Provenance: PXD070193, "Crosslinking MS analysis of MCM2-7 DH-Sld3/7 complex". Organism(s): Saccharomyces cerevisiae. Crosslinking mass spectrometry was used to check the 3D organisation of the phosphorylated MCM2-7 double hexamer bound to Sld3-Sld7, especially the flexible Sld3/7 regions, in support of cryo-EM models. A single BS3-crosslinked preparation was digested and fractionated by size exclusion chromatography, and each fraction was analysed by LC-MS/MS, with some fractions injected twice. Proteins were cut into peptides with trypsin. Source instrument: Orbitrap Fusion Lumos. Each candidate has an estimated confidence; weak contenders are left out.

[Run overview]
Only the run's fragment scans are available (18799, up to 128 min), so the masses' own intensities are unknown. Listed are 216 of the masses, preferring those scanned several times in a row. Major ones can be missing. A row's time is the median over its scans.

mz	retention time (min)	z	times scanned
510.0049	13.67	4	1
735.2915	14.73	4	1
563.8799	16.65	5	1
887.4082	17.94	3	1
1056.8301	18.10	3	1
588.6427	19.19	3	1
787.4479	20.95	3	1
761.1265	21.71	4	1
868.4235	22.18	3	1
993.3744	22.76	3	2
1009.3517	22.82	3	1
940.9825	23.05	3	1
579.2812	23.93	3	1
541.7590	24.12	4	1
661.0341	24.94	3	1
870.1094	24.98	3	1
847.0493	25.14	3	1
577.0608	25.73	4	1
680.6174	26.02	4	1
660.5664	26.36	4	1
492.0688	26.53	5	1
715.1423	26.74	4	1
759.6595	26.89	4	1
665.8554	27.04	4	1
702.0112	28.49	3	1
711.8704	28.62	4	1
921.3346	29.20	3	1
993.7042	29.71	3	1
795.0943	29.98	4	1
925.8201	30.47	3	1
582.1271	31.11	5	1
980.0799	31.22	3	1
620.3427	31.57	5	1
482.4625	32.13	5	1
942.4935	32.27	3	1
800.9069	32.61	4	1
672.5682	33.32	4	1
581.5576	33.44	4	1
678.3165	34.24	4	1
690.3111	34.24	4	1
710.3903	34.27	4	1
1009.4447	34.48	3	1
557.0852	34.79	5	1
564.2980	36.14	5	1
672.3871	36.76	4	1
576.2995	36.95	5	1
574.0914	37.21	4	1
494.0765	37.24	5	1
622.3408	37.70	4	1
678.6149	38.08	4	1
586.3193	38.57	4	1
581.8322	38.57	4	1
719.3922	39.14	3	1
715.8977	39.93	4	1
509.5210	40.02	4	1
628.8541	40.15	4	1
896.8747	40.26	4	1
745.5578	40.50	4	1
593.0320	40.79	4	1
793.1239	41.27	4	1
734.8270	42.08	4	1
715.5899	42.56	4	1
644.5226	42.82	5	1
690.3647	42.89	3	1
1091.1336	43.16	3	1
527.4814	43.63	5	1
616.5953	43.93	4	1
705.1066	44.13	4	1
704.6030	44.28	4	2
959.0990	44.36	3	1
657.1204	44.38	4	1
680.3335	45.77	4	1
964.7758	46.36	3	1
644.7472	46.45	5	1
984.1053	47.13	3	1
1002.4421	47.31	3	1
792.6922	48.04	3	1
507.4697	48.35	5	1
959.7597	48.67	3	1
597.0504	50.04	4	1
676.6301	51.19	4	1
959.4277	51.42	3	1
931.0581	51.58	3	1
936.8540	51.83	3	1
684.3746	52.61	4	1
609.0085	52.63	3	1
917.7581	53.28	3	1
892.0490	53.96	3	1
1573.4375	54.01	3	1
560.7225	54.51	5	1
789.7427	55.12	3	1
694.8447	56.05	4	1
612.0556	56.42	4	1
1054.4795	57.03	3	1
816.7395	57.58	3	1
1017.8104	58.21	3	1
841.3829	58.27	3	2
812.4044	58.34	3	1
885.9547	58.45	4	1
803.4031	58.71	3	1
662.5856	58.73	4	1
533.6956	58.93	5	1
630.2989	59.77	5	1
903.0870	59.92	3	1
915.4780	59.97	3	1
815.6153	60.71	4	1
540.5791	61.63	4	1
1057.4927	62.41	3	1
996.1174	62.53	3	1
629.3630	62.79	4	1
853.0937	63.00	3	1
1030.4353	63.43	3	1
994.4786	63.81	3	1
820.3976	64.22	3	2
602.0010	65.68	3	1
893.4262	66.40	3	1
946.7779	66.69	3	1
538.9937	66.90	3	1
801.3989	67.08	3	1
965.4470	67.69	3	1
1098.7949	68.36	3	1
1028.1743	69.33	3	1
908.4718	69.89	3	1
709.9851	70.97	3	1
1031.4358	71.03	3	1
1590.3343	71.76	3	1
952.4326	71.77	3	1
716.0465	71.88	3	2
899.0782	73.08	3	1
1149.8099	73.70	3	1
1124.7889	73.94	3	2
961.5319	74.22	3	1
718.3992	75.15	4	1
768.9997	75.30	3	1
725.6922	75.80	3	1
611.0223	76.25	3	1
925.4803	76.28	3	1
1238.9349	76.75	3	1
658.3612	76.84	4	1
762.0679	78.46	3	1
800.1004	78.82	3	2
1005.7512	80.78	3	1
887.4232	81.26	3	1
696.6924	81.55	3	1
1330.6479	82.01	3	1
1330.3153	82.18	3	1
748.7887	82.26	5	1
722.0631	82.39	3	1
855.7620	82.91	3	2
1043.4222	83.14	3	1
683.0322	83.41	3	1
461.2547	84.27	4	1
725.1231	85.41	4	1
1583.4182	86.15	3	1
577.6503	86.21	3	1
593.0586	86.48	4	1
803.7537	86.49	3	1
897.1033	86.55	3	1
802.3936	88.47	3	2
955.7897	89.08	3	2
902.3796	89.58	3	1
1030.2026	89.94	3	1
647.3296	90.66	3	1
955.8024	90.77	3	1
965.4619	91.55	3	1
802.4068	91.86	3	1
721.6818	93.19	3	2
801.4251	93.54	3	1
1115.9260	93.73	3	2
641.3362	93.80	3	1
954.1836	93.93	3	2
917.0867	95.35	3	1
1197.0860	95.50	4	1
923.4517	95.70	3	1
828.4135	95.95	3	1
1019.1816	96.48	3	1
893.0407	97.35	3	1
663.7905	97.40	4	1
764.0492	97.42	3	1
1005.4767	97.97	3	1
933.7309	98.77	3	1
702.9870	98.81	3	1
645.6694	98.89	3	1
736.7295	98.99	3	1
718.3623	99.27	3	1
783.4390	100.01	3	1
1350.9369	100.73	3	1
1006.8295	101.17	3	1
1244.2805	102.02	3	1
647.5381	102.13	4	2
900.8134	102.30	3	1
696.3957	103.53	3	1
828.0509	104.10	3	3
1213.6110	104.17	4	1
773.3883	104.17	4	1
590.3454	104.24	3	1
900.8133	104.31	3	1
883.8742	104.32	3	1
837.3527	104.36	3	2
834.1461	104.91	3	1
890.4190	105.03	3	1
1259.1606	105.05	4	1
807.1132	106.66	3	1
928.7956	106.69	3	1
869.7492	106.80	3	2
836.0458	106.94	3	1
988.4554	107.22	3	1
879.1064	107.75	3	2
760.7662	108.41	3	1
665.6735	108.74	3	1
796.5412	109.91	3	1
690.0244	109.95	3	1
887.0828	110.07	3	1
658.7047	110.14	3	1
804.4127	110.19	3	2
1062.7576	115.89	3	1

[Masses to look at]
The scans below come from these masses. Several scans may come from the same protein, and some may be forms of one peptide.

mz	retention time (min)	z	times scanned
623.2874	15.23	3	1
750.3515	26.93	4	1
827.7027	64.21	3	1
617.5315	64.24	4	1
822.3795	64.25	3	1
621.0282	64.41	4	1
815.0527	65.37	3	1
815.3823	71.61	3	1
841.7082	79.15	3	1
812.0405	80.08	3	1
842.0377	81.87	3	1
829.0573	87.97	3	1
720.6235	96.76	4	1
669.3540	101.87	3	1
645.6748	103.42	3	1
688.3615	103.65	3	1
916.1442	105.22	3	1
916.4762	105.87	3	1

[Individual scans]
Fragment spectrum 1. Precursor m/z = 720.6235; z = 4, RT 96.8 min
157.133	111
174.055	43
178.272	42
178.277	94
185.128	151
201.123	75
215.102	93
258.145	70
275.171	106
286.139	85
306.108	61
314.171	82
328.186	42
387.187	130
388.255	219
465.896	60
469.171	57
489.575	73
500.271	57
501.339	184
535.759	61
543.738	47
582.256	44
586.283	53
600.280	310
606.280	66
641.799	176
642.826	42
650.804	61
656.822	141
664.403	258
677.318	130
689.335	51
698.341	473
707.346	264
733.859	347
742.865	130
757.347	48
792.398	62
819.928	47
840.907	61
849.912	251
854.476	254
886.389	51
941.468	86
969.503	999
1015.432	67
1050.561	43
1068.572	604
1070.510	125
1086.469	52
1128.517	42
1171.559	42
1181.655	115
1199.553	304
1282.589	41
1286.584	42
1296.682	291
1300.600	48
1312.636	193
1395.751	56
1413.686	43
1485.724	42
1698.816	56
Candidates:
* IAEVDREGAEELTAVDIVDW[Trp->Kynurenin]YLLQK (confidence 90%)
Fragment matches: 275.171 [y2] | 388.255 [y3] | 501.339 [y4] | 664.403 [y5] | 854.476 [y6] | 969.503 [y7] | 1068.572 [y8] | 1181.655 [y9] | 1296.682 [y10] | 1395.751 [y11] | 185.128 [b2] | 314.171 [b3] | 941.468 [b9] | 1070.510 [b10] | 535.759 [b10²⁺] | 1199.553 [b11] | 600.280 [b11²⁺] | 1312.636 [b12] | 656.822 [b12²⁺] | 1413.686 [b13] | 707.346 [b13²⁺] | 742.865 [b14²⁺] | 792.398 [b15²⁺] | 1698.816 [b16] | 849.912 [b16²⁺] | 258.145 [y2-NH3] | 1050.561 [y8-H2O] | 698.341 [b13-H2O²⁺] | 733.859 [b14-H2O²⁺] | 840.907 [b16-H2O²⁺] | 157.133 [a2] | 1171.559 [a11] | 215.102 [int(VD)] | 286.139 [int(AVD)] | 306.108 [int(DW[Trp->Kynurenin])] | 328.186 [int(VDI)] | 387.187 [int(TAVD)] | 469.171 [int(DW[Trp->Kynurenin]Y)] | 582.256 [int(DW[Trp->Kynurenin]YL)]

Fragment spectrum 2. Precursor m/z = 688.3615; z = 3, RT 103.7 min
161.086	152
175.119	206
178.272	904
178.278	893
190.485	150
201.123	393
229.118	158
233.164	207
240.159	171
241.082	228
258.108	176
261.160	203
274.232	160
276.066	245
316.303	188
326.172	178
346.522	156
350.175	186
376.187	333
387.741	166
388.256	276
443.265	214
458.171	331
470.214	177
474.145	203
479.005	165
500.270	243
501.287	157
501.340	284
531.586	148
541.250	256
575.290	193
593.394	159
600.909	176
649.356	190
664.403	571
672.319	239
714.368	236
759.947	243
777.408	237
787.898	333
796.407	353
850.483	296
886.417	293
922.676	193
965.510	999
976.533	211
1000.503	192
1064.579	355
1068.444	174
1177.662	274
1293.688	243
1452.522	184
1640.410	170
Relative to scan 1, this peptide measures about 816.40 Da lighter. Shared peaks include that scan's y3, y4 and y5.
Candidates:
* GAEELTAVDIVDWYLLQK (confidence 99%)
Fragment matches: 388.256 [y3] | 501.340 [y4] | 664.403 [y5] | 850.483 [y6] | 965.510 [y7] | 1064.579 [y8] | 1177.662 [y9] | 258.108 [b3] | 672.319 [b7] | 886.417 [b9]

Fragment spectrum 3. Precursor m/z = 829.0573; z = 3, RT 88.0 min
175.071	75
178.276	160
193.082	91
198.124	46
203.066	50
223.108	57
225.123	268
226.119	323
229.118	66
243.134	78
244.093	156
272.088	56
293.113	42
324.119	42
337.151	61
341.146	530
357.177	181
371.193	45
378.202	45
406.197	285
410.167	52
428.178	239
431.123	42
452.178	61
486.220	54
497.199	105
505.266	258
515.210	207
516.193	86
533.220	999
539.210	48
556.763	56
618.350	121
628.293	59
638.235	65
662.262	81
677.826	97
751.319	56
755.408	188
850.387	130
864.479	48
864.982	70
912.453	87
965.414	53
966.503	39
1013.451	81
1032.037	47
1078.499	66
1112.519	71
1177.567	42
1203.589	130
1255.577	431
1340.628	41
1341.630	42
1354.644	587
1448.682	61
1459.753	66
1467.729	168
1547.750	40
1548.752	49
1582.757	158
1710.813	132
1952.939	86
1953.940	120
Candidates:
* [Acetyl]-TVYVIHPNC[Carbamidomethyl]EVLDQLEPQDSS (confidence 80%)
Fragment matches: 193.082 [y2] | 533.220 [y5] | 662.262 [y6] | 243.134 [b2] | 406.197 [b3] | 505.266 [b4] | 618.350 [b5] | 755.408 [b6] | 966.503 [b8] | 1255.577 [b10] | 628.293 [b10²⁺] | 1354.644 [b11] | 677.826 [b11²⁺] | 1467.729 [b12] | 1582.757 [b13] | 1710.813 [b14] | 912.453 [b15²⁺] | 1952.939 [b16] | 175.071 [y2-H2O] | 515.210 [y5-H2O] | 516.193 [y5-NH3] | 225.123 [b2-H2O] | 198.124 [int(PQ-CO)] | 203.066 [int(DS)] | 226.119 [int(PQ)] | 229.118 [int(EV)] | 244.093 [int(DQ)] | 341.146 [int(PQD)] | 357.177 [int(LDQ)] | 371.193 [int(QLE)] | 428.178 [int(PQDS)] | 486.220 [int(DQLE)] | 1953.940 [b16 isotope]

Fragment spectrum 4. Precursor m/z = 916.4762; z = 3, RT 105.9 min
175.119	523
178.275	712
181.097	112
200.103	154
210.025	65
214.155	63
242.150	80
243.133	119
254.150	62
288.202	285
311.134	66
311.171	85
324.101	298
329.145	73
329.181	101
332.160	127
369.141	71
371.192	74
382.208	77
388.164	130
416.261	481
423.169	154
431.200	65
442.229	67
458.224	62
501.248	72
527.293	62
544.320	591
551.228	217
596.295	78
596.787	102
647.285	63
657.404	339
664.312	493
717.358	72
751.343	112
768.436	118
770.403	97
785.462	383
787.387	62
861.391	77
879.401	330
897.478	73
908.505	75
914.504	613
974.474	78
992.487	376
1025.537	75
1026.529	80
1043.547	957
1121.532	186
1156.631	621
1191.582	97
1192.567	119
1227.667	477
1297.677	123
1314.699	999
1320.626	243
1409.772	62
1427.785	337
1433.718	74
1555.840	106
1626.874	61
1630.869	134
Candidates:
* YC[Carbamidomethyl]VQLSQIQ[Deamidated]AQISALEEQLQQIR (confidence 95%)
Fragment matches: 175.119 [y1] | 288.202 [y2] | 416.261 [y3] | 544.320 [y4] | 657.404 [y5] | 785.462 [y6] | 914.504 [y7] | 1043.547 [y8] | 1156.631 [y9] | 1227.667 [y10] | 1314.699 [y11] | 1427.785 [y12] | 1555.840 [y13] | 1626.874 [y14] | 324.101 [b2] | 423.169 [b3] | 551.228 [b4] | 664.312 [b5] | 751.343 [b6] | 879.401 [b7] | 992.487 [b8] | 1121.532 [b9] | 1192.567 [b10] | 1320.626 [b11] | 1433.718 [b12] | 527.293 [y4-NH3] | 768.436 [y6-NH3] | 897.478 [y7-NH3] | 1025.537 [y8-H2O] | 1026.529 [y8-NH3] | 1297.677 [y11-NH3] | 1409.772 [y12-H2O] | 647.285 [b5-NH3] | 861.391 [b7-H2O] | 974.474 [b8-H2O] | 200.103 [int(AQ)] | 214.155 [int(QL-CO)] | 242.150 [int(QL)] | 243.133 [int(IQ[Deamidated])] | 311.171 [int(QLS-H2O)] | 329.145 [int(Q[Deamidated]AQ)] | 329.181 [int(QLS)] | 371.192 [int(QIQ[Deamidated])] | 388.164 [int(C[Carbamidomethyl]VQ)] | 442.229 [int(QIQ[Deamidated]A)] | 458.224 [int(SQIQ[Deamidated])] | 501.248 [int(C[Carbamidomethyl]VQL)]

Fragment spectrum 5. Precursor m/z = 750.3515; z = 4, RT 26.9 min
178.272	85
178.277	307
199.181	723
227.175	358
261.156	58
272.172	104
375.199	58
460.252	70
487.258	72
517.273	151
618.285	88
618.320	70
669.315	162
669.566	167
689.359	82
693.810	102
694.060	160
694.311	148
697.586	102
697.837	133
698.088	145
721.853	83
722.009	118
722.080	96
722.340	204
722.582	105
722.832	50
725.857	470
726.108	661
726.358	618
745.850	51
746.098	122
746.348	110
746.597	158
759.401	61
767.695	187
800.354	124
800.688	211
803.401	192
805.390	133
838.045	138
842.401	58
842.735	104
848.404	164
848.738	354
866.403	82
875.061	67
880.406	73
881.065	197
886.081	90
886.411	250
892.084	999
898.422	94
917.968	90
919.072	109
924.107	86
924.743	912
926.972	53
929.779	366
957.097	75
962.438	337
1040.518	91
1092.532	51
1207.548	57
Candidates:
* ILMEIHGT[Phospho]RHNLRDLENEENENNK (confidence 85%)
Fragment matches: 261.156 [y2] | 375.199 [y3] | 618.285 [y5] | 800.354 [y19³⁺] | 838.045 [y20³⁺] | 881.065 [y21³⁺] | 924.743 [y22³⁺] | 693.810 [y22⁴⁺] | 962.438 [y23³⁺] | 722.080 [y23⁴⁺] | 227.175 [b2] | 487.258 [b4] | 199.181 [a2] | 725.857 [p-H3PO4⁴⁺] | 745.850 [p-H2O⁴⁺] | 746.098 [p-NH3⁴⁺] | 694.060 [y22⁴⁺ isotope] | 694.311 [y22⁴⁺ 2nd isotope] | 726.108 [p-H3PO4⁴⁺ isotope] | 726.358 [p-H3PO4⁴⁺ 2nd isotope] | 746.348 [p-NH3⁴⁺ isotope] | 746.597 [p-NH3⁴⁺ 2nd isotope] | 800.688 [y19³⁺ isotope]

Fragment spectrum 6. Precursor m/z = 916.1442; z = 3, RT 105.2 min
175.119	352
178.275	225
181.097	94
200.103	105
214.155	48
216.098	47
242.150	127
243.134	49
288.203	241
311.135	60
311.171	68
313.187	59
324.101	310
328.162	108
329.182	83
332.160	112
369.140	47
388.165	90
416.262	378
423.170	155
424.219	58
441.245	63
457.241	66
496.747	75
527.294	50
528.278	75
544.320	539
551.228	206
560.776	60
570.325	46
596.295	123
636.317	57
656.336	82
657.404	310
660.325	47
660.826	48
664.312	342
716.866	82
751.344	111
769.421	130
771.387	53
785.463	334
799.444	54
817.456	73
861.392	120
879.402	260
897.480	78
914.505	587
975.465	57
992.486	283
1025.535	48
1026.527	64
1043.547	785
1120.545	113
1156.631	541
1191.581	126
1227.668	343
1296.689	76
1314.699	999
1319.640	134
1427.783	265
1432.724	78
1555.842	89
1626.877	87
Relative to scan 4, this peptide measures about 1.00 Da lighter. Recurring here: that scan's y7, y8, y9, y10, y11, y12, y13 and y14. Shifted by that mass: that scan's b9 to 1120.545, b10 to 1191.581, b11 to 1319.640, b12 to 1432.724.
Candidates:
* YC[Carbamidomethyl]VQLSQIQAQISALEEQLQQIR (confidence 99%)
Fragment matches: 175.119 [y1] | 288.203 [y2] | 416.262 [y3] | 544.320 [y4] | 657.404 [y5] | 785.463 [y6] | 914.505 [y7] | 1043.547 [y8] | 1156.631 [y9] | 1227.668 [y10] | 1314.699 [y11] | 1427.783 [y12] | 1555.842 [y13] | 1626.877 [y14] | 324.101 [b2] | 423.170 [b3] | 551.228 [b4] | 664.312 [b5] | 751.344 [b6] | 879.402 [b7] | 992.486 [b8] | 1120.545 [b9] | 1191.581 [b10] | 1319.640 [b11] | 1432.724 [b12] | 527.294 [y4-NH3] | 897.480 [y7-NH3] | 1025.535 [y8-H2O] | 1026.527 [y8-NH3] | 1296.689 [y11-H2O] | 769.421 [y13-H2O²⁺] | 861.392 [b7-H2O] | 975.465 [b8-NH3] | 636.317 [a5] | 200.103 [int(QA)] | 214.155 [int(QL-CO)] | 216.098 [int(SQ)] | 242.150 [int(QL)] | 243.134 [int(LE)] | 311.171 [int(QLS-H2O)] | 313.187 [int(IQA)] | 328.162 [int(QAQ)] | 329.182 [int(QLS)] | 388.165 [int(C[Carbamidomethyl]VQ)] | 441.245 [int(QIQA)] | 457.241 [int(QLSQ)]

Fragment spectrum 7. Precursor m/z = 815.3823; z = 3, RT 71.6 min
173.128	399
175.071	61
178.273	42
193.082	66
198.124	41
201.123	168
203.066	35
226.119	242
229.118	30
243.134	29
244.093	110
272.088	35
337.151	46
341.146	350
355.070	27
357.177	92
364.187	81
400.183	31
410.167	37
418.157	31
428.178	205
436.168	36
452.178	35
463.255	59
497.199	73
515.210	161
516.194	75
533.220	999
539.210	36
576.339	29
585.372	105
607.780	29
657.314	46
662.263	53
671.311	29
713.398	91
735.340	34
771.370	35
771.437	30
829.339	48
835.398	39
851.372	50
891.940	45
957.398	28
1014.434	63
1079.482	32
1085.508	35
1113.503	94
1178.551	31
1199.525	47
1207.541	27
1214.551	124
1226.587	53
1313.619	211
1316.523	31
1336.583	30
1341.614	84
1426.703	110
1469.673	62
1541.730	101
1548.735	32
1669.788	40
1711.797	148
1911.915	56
Candidates:
* TVYVIHPN[Deamidated]C[Carbamidomethyl]EVLDQLEPQDSS (confidence 95%)
Fragment matches: 193.082 [y2] | 436.168 [y4] | 533.220 [y5] | 662.263 [y6] | 201.123 [b2] | 364.187 [b3] | 463.255 [b4] | 576.339 [b5] | 713.398 [b6] | 1085.508 [b9] | 1214.551 [b10] | 607.780 [b10²⁺] | 1313.619 [b11] | 657.314 [b11²⁺] | 1426.703 [b12] | 1541.730 [b13] | 771.370 [b13²⁺] | 1669.788 [b14] | 835.398 [b14²⁺] | 891.940 [b15²⁺] | 1911.915 [b16] | 175.071 [y2-H2O] | 418.157 [y4-H2O] | 515.210 [y5-H2O] | 516.194 [y5-NH3] | 1113.503 [y10-H2O] | 1341.614 [y12-H2O] | 173.128 [a2] | 198.124 [int(PQ-CO)] | 203.066 [int(DS)] | 226.119 [int(PQ)] | 229.118 [int(EV)] | 243.134 [int(LE)] | 244.093 [int(DQ)] | 341.146 [int(PQD)] | 357.177 [int(LDQ)] | 428.178 [int(PQDS)]

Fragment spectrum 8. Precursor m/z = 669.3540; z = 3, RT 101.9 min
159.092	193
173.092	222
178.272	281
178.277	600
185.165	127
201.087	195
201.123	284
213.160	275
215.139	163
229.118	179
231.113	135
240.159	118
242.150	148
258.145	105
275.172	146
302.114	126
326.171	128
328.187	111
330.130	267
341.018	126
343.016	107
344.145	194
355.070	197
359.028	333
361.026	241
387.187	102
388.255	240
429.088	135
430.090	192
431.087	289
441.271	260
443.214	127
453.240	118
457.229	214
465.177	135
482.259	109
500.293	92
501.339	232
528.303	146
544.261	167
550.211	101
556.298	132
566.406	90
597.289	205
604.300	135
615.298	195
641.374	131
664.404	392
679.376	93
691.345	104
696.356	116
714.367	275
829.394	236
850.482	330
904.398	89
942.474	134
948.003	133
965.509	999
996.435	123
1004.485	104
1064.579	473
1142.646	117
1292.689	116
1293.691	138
Relative to scan 2, this peptide measures about 57.02 Da lighter. The peaks in common include scan 2's y3, y4, y5, y6, y7 and y8. Shifted by that mass: that scan's b3 to 201.087 (b2 here), b7 to 615.298 (b6 here), b9 to 829.394 (b8 here).
Candidates:
* AEELTAVDIVDWYLLQK (confidence 99%)
Fragment matches: 275.172 [y2] | 388.255 [y3] | 501.339 [y4] | 664.404 [y5] | 850.482 [y6] | 965.509 [y7] | 1064.579 [y8] | 1292.689 [y10] | 201.087 [b2] | 330.130 [b3] | 443.214 [b4] | 544.261 [b5] | 615.298 [b6] | 714.367 [b7] | 829.394 [b8] | 942.474 [b9] | 258.145 [y2-NH3] | 597.289 [b6-H2O] | 696.356 [b7-H2O] | 173.092 [a2] | 185.165 [int(IV-CO)] | 201.123 [int(DI-CO)] | 213.160 [int(IV)] | 215.139 [int(LT)] | 229.118 [int(DI)] | 242.150 [int(LQ)] | 302.114 [int(DW)] | 328.187 [int(VDI)] | 387.187 [int(TAVD)] | 465.177 [int(DWY)] | 159.092 [imm(W)] | 1293.691 [y10 isotope]

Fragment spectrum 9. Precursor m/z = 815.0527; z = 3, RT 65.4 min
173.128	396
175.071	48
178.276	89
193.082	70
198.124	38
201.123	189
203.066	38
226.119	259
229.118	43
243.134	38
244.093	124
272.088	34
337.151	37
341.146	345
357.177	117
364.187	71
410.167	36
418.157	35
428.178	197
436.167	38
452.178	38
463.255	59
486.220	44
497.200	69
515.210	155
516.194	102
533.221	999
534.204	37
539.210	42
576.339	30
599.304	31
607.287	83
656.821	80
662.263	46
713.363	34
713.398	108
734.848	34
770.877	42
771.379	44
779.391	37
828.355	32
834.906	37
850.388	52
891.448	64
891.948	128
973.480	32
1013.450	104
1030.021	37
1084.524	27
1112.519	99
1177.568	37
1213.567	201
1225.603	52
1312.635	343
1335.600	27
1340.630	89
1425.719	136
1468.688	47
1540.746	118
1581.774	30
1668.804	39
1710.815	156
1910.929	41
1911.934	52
Relative to scan 7, this peptide measures about 0.99 Da lighter. The peaks in common include that scan's b3, b4, b5, b6, y2, y4, y5 and y6. Shifted by that mass, divided by the ion's charge: scan 7's b9 to 1084.524, b10 to 1213.567, b10²⁺ to 607.287, b11 to 1312.635, b11²⁺ to 656.821.
Candidates:
* TVYVIHPNC[Carbamidomethyl]EVLDQLEPQDSS (confidence 99%)
Fragment matches: 193.082 [y2] | 436.167 [y4] | 533.221 [y5] | 662.263 [y6] | 201.123 [b2] | 364.187 [b3] | 463.255 [b4] | 576.339 [b5] | 713.398 [b6] | 1084.524 [b9] | 1213.567 [b10] | 607.287 [b10²⁺] | 1312.635 [b11] | 656.821 [b11²⁺] | 1425.719 [b12] | 713.363 [b12²⁺] | 1540.746 [b13] | 770.877 [b13²⁺] | 1668.804 [b14] | 834.906 [b14²⁺] | 891.448 [b15²⁺] | 1910.929 [b16] | 175.071 [y2-H2O] | 418.157 [y4-H2O] | 515.210 [y5-H2O] | 516.194 [y5-NH3] | 173.128 [a2] | 198.124 [int(PQ-CO)] | 203.066 [int(DS)] | 226.119 [int(PQ)] | 229.118 [int(EV)] | 243.134 [int(LE)] | 244.093 [int(DQ)] | 341.146 [int(PQD)] | 357.177 [int(LDQ)] | 428.178 [int(PQDS)] | 486.220 [int(DQLE)] | 771.379 [b13²⁺ isotope] | 891.948 [b15²⁺ isotope] | 1911.934 [b16 isotope]

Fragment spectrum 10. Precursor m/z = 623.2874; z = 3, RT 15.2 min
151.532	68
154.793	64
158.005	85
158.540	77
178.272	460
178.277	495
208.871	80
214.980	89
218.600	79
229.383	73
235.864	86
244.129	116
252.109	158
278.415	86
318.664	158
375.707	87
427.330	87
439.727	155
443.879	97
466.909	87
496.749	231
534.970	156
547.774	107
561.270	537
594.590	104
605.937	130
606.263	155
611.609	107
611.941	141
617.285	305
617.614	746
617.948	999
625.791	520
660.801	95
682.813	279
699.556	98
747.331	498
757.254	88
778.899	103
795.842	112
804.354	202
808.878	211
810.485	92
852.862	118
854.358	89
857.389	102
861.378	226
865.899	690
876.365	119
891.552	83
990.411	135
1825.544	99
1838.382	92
Candidates:
* HNLRDLENEENENNK (confidence 99%)
Fragment matches: 747.331 [y6] | 876.365 [y7] | 990.411 [y8] | 808.878 [y13²⁺] | 865.899 [y14²⁺] | 252.109 [b2] | 318.664 [b5²⁺] | 439.727 [b7²⁺] | 496.749 [b8²⁺] | 561.270 [b9²⁺] | 625.791 [b10²⁺] | 682.813 [b11²⁺] | 804.354 [b13²⁺] | 861.378 [b14²⁺] | 244.129 [y2-NH3] | 857.389 [y14-NH3²⁺] | 795.842 [b13-NH3²⁺] | 852.862 [b14-NH3²⁺] | 617.285 [p-H2O³⁺] | 617.614 [p-NH3³⁺] | 617.948 [p-NH3³⁺ isotope]

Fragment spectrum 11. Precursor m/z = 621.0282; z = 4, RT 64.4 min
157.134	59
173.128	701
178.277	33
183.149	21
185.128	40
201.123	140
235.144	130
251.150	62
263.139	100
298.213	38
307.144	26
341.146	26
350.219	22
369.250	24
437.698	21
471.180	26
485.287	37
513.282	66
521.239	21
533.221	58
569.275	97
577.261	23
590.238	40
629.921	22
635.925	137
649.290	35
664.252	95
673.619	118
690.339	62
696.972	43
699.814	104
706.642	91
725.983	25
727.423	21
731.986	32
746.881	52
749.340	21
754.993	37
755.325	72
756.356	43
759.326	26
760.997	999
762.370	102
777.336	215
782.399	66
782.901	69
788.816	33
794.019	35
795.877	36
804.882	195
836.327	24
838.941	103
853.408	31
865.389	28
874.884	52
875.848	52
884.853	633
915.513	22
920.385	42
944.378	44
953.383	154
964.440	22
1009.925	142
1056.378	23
Candidates:
* TVYVIHPNC[Carbamidomethyl]EVLDQLEPQDSS + a calcium ion in place of two protons (+37.947 Da) (site open) (confidence 40%)
Fragment matches: 533.221 [y5] | 1056.378 [y9] | 953.383 [y16²⁺] | 1009.925 [y17²⁺] | 201.123 [b2] | 944.378 [y16-H2O²⁺] | 762.370 [b13-NH3²⁺] | 173.128 [a2] | 341.146 [int(PQD)] | 350.219 [int(VIH)] | 513.282 [int(YVIH)]

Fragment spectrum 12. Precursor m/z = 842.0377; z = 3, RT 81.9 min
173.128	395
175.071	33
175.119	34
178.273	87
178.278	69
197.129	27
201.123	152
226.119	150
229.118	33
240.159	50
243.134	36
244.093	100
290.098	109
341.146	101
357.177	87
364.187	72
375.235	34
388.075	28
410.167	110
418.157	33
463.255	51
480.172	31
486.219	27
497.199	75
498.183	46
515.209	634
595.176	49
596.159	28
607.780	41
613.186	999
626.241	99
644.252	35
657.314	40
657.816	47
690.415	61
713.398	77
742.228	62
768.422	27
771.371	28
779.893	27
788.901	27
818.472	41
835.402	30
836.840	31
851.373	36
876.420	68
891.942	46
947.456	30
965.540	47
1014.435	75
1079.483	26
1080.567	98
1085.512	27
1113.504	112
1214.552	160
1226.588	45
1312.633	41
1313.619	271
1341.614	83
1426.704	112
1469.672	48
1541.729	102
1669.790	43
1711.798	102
Compared with scan 7, this peptide measures about 79.97 Da heavier. Recurring here: scan 7's b11, b11²⁺, b12, b13, b13²⁺, b14, b14²⁺ and b15²⁺. Moved by the same mass: that scan's y5 to 613.186, y6 to 742.228.
Candidates:
* TVYVIHPN[Deamidated]C[Carbamidomethyl]EVLDQLEPQDS[Phospho]S (confidence 90%)
Fragment matches: 388.075 [y3] | 613.186 [y5] | 742.228 [y6] | 201.123 [b2] | 364.187 [b3] | 463.255 [b4] | 713.398 [b6] | 1085.512 [b9] | 1214.552 [b10] | 607.780 [b10²⁺] | 1313.619 [b11] | 657.314 [b11²⁺] | 1426.704 [b12] | 1541.729 [b13] | 771.371 [b13²⁺] | 1669.790 [b14] | 835.402 [b14²⁺] | 891.942 [b15²⁺] | 175.071 [y2-H3PO4] | 290.098 [y3-H3PO4] | 418.157 [y4-H3PO4] | 515.209 [y5-H3PO4] | 595.176 [y5-H2O] | 596.159 [y5-NH3] | 644.252 [y6-H3PO4] | 1113.504 [y10-H3PO4] | 1341.614 [y12-H3PO4] | 947.456 [b16-H2O²⁺] | 173.128 [a2] | 226.119 [int(PQ)] | 229.118 [int(EV)] | 243.134 [int(LE)] | 244.093 [int(DQ)] | 341.146 [int(PQD)] | 357.177 [int(LDQ)] | 486.219 [int(DQLE)] | 657.816 [b11²⁺ isotope]

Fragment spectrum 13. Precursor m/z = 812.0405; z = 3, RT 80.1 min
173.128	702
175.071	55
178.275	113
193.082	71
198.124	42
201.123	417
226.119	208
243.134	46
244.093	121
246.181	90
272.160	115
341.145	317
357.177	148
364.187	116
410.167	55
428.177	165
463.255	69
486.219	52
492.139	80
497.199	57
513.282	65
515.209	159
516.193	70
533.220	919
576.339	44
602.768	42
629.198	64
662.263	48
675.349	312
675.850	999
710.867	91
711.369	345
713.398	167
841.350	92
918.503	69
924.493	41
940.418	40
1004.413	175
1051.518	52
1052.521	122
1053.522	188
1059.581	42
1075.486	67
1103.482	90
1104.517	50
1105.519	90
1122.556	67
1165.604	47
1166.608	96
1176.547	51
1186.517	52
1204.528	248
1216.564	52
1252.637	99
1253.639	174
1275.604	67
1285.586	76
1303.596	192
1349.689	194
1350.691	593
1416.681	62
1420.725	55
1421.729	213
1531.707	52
Relative to scan 9, the neutral mass is about 9.04 Da lighter. Shared peaks include scan 9's b2, b3, b4, b5, b6, y2, y5 and y6. Shifted by that mass, divided by the ion's charge: scan 9's b9 to 1075.486, b10 to 1204.528, b10²⁺ to 602.768, b11 to 1303.596, b12 to 1416.681.
Candidates:
* TVYVIHPNC[Trioxidation]EVLDQLEPQDSS (confidence 90%)
Fragment matches: 193.082 [y2] | 533.220 [y5] | 662.263 [y6] | 201.123 [b2] | 364.187 [b3] | 463.255 [b4] | 576.339 [b5] | 713.398 [b6] | 924.493 [b8] | 1075.486 [b9] | 1204.528 [b10] | 602.768 [b10²⁺] | 1303.596 [b11] | 1416.681 [b12] | 1531.707 [b13] | 175.071 [y2-H2O] | 515.209 [y5-H2O] | 516.193 [y5-NH3] | 1186.517 [b10-H2O] | 1285.586 [b11-H2O] | 173.128 [a2] | 1275.604 [a11] | 341.145 [int(PQD)] | 357.177 [int(LDQ)] | 428.177 [int(PQDS)] | 486.219 [int(DQLE)] | 492.139 [int(PNC[Trioxidation]E)] | 513.282 [int(YVIH)]

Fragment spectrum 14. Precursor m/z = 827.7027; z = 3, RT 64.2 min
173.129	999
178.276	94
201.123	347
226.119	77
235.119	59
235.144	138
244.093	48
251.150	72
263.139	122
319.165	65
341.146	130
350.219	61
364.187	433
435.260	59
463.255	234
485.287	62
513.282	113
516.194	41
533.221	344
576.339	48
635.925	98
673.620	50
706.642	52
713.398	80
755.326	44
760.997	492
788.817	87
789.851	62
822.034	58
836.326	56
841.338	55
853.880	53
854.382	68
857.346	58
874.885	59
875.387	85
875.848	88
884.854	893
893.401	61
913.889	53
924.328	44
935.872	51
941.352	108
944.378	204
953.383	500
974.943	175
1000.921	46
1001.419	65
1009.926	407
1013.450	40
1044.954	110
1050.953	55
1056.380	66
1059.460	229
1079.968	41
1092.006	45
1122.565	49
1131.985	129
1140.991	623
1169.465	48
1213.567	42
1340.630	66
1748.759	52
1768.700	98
Compared with scan 9, this peptide measures about 37.95 Da heavier. The peaks in common include that scan's b2, b3, b4, b5, b6, b10 and y5.
Candidates:
* TVYVIHPNC[Carbamidomethyl]EVLDQLEPQDSS with a calcium ion in place of two protons (+37.947 Da) (unlocalised) (confidence 90%)
Fragment matches: 533.221 [y5] | 941.352 [y8] | 1056.380 [y9] | 1169.465 [y10] | 1768.700 [y15] | 953.383 [y16²⁺] | 1009.926 [y17²⁺] | 1059.460 [y18²⁺] | 706.642 [y18³⁺] | 1140.991 [y19²⁺] | 760.997 [y19³⁺] | 201.123 [b2] | 364.187 [b3] | 463.255 [b4] | 576.339 [b5] | 713.398 [b6] | 1213.567 [b10] | 974.943 [b16²⁺] | 516.194 [y5-NH3] | 924.328 [y8-NH3] | 944.378 [y16-H2O²⁺] | 1000.921 [y17-H2O²⁺] | 1001.419 [y17-NH3²⁺] | 1050.953 [y18-NH3²⁺] | 1131.985 [y19-H2O²⁺] | 173.129 [a2] | 435.260 [a4] | 822.034 [p-NH3³⁺] | 226.119 [int(PQ)] | 235.119 [int(HP)] | 235.144 [int(VY-CO)] | 244.093 [int(DQ)] | 251.150 [int(IH)] | 263.139 [int(VY)] | 341.146 [int(PQD)] | 350.219 [int(VIH)] | 513.282 [int(YVIH)]

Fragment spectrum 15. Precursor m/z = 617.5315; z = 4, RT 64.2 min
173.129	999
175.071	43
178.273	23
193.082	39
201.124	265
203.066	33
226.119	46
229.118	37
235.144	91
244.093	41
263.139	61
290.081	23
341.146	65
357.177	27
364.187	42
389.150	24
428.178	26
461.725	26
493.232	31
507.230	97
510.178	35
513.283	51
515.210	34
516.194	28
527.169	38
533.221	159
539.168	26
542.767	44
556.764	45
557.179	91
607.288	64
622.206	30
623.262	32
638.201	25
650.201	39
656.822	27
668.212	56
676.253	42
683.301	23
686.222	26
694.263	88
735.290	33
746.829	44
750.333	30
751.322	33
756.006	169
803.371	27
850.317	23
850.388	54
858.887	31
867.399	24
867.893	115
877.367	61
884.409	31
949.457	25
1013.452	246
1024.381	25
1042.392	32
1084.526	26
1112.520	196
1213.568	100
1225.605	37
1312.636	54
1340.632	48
Candidates:
* TVYVIHPNC[Carbamidomethyl]EVLDQLEPQDSS with an aluminium ion in place of three protons (+23.958 Da) (unlocalised) (confidence 40%)
Fragment matches: 193.082 [y2] | 533.221 [y5] | 686.222 [y6] | 1042.392 [y9] | 201.124 [b2] | 364.187 [b3] | 1084.526 [b9] | 542.767 [b9²⁺] | 1213.568 [b10] | 607.288 [b10²⁺] | 1312.636 [b11] | 656.822 [b11²⁺] | 175.071 [y2-H2O] | 515.210 [y5-H2O] | 516.194 [y5-NH3] | 668.212 [y6-H2O] | 1024.381 [y9-H2O] | 173.129 [a2] | 203.066 [int(DS)] | 226.119 [int(PQ)] | 229.118 [int(EV)] | 235.144 [int(VY-CO)] | 244.093 [int(DQ)] | 263.139 [int(VY)] | 290.081 [int(C[Carbamidomethyl]E)] | 341.146 [int(PQD)] | 357.177 [int(LDQ)] | 389.150 [int(C[Carbamidomethyl]EV)] | 428.178 [int(PQDS)] | 510.178 [int(DQLE[Cation:Al])] | 513.283 [int(YVIH)]

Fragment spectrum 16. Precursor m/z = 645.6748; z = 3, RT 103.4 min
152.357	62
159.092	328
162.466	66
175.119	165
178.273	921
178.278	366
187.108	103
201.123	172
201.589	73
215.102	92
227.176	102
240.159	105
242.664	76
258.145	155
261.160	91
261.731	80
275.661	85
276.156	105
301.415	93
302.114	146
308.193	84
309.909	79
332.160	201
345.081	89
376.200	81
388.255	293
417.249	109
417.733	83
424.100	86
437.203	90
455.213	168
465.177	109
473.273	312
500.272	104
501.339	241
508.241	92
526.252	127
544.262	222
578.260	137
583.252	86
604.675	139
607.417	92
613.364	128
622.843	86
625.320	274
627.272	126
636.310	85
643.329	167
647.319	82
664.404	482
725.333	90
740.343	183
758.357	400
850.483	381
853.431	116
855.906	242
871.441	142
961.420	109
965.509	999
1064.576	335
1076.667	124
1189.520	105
Against scan 8, the neutral mass is about 71.04 Da lighter. Shared peaks include that scan's y3, y4, y5, y6, y7 and y8. Moved by the same mass: scan 8's b6 to 544.262 (b5 here), b7 to 643.329 (b6 here), b8 to 758.357 (b7 here), b9 to 871.441 (b8 here).
Candidates:
* EELTAVDIVDWYLLQK (confidence 99%)
Fragment matches: 388.255 [y3] | 501.339 [y4] | 664.404 [y5] | 850.483 [y6] | 965.509 [y7] | 1064.576 [y8] | 544.262 [b5] | 643.329 [b6] | 758.357 [b7] | 871.441 [b8] | 258.145 [y2-NH3] | 455.213 [b4-H2O] | 526.252 [b5-H2O] | 625.320 [b6-H2O] | 740.343 [b7-H2O] | 853.431 [b8-H2O] | 187.108 [int(VD-CO)] | 215.102 [int(VD)] | 227.176 [int(LL)] | 302.114 [int(DW)] | 465.177 [int(DWY)] | 578.260 [int(DWYL)] | 159.092 [imm(W)]

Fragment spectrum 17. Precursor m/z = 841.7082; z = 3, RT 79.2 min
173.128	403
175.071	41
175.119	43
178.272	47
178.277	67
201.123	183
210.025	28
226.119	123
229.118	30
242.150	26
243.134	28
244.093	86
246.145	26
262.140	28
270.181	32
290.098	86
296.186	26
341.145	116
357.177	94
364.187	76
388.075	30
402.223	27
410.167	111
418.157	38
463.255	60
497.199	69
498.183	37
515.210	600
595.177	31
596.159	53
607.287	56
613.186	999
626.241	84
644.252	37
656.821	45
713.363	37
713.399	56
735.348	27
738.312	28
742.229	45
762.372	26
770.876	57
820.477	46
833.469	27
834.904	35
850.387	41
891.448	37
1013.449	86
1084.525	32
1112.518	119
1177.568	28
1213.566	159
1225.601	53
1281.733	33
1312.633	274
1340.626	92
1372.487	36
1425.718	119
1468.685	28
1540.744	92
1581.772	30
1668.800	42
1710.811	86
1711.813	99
Against scan 12, this peptide measures about 0.99 Da lighter. Shared peaks include that scan's b2, b3, b4, b6, y3, y5 and y6. Moved by the same mass, divided by the ion's charge: that scan's b9 to 1084.525, b10 to 1213.566, b10²⁺ to 607.287, b11 to 1312.633, b11²⁺ to 656.821.
Candidates:
* TVYVIHPNC[Carbamidomethyl]EVLDQLEPQDS[Phospho]S (confidence 90%)
* TVYVIHPNC[Carbamidomethyl]EVLDQLEPQDSS[Phospho] (confidence 5%)
The peaks do not settle the modification site.
Fragment matches, assuming the first: 388.075 [y3] | 613.186 [y5] | 742.229 [y6] | 201.123 [b2] | 364.187 [b3] | 463.255 [b4] | 713.399 [b6] | 1084.525 [b9] | 1213.566 [b10] | 607.287 [b10²⁺] | 1312.633 [b11] | 656.821 [b11²⁺] | 1425.718 [b12] | 713.363 [b12²⁺] | 1540.744 [b13] | 770.876 [b13²⁺] | 1668.800 [b14] | 834.904 [b14²⁺] | 891.448 [b15²⁺] | 175.071 [y2-H3PO4] | 290.098 [y3-H3PO4] | 418.157 [y4-H3PO4] | 515.210 [y5-H3PO4] | 595.177 [y5-H2O] | 596.159 [y5-NH3] | 644.252 [y6-H3PO4] | 173.128 [a2] | 226.119 [int(PQ)] | 229.118 [int(EV)] | 242.150 [int(QL)] | 243.134 [int(LE)] | 244.093 [int(DQ)] | 341.145 [int(PQD)] | 357.177 [int(LDQ)]

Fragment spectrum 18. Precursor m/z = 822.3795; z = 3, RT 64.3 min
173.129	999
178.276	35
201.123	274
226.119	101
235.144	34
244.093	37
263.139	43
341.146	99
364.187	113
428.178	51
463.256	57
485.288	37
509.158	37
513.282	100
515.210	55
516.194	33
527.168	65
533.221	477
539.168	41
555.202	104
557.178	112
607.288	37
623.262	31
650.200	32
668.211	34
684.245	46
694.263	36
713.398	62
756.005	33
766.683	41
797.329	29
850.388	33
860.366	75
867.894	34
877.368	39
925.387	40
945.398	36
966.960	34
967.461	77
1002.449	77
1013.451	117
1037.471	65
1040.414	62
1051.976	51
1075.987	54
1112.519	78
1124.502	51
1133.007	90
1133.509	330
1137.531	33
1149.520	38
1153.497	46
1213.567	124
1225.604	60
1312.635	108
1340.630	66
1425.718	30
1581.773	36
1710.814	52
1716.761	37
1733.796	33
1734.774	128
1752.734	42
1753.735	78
Against scan 9, this peptide measures about 21.98 Da heavier. The peaks in common include scan 9's b3, b4, b6, b10, b10²⁺, b11, b12 and y5. Shifted by that mass: that scan's y6 to 684.245.
Candidates:
* TVYVIHPNC[Carbamidomethyl]EVLDQLEPQDSS, carrying a sodium ion in place of a proton (+21.982 Da) at an undetermined site (confidence 90%)
Fragment matches: 533.221 [y5] | 684.245 [y6] | 797.329 [y7] | 925.387 [y8] | 1040.414 [y9] | 1153.497 [y10] | 1752.734 [y15] | 945.398 [y16²⁺] | 1133.007 [y19²⁺] | 201.123 [b2] | 364.187 [b3] | 463.256 [b4] | 713.398 [b6] | 1213.567 [b10] | 607.288 [b10²⁺] | 1312.635 [b11] | 1425.718 [b12] | 966.960 [b16²⁺] | 515.210 [y5-H2O] | 516.194 [y5-NH3] | 1124.502 [y19-NH3²⁺] | 173.129 [a2] | 226.119 [int(PQ)] | 235.144 [int(VY-CO)] | 244.093 [int(DQ)] | 263.139 [int(VY)] | 341.146 [int(PQD)] | 428.178 [int(PQDS)] | 513.282 [int(YVIH)] | 967.461 [b16²⁺ isotope] | 1753.735 [y15 isotope]

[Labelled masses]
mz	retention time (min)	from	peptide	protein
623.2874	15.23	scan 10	HNLRDLENEENENNK	MCM6
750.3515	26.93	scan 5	ILMEIHGT[Phospho]RHNLRDLENEENENNK	MCM6
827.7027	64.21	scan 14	TVYVIHPNC[Carbamidomethyl]EVLDQLEPQDSS, carrying a calcium ion in place of two protons (+37.947 Da) at an undetermined site	MCM6
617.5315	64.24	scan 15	TVYVIHPNC[Carbamidomethyl]EVLDQLEPQDSS with an aluminium ion in place of three protons (+23.958 Da) (unlocalised) (only a guess)	MCM6, if the peptide is right
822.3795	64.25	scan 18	TVYVIHPNC[Carbamidomethyl]EVLDQLEPQDSS + a sodium ion in place of a proton (+21.982 Da) (site open)	MCM6
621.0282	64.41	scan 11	TVYVIHPNC[Carbamidomethyl]EVLDQLEPQDSS and a calcium ion in place of two protons (+37.947 Da), position not fixed by the fragments (only a guess)	MCM6, if the peptide is right
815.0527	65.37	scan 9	TVYVIHPNC[Carbamidomethyl]EVLDQLEPQDSS	MCM6
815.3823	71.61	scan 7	TVYVIHPN[Deamidated]C[Carbamidomethyl]EVLDQLEPQDSS	MCM6
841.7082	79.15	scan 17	TVYVIHPNC[Carbamidomethyl]EVLDQLEPQDS[Phospho]S (site uncertain)	MCM6
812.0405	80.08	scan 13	TVYVIHPNC[Trioxidation]EVLDQLEPQDSS	MCM6
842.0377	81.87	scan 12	TVYVIHPN[Deamidated]C[Carbamidomethyl]EVLDQLEPQDS[Phospho]S	MCM6
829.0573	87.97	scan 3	[Acetyl]-TVYVIHPNC[Carbamidomethyl]EVLDQLEPQDSS (uncertain)	MCM6, if the peptide is right
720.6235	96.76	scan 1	IAEVDREGAEELTAVDIVDW[Trp->Kynurenin]YLLQK	MCM6
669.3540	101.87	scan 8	AEELTAVDIVDWYLLQK	MCM6
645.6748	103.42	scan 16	EELTAVDIVDWYLLQK	MCM6
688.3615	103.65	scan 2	GAEELTAVDIVDWYLLQK	MCM6
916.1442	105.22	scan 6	YC[Carbamidomethyl]VQLSQIQAQISALEEQLQQIR	-
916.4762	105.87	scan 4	YC[Carbamidomethyl]VQLSQIQ[Deamidated]AQISALEEQLQQIR	-

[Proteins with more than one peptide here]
- Scans 1, 2, 5, 7, 8, 9, 10, 12, 13, 14, 16, 17 and 18: 7 peptides of DNA replication licensing factor MCM6 (MCM6, P53091). These scans cover residues 920-944 and 973-1017 of its 1017 residues. Scans 3, 11 and 15 may belong here too.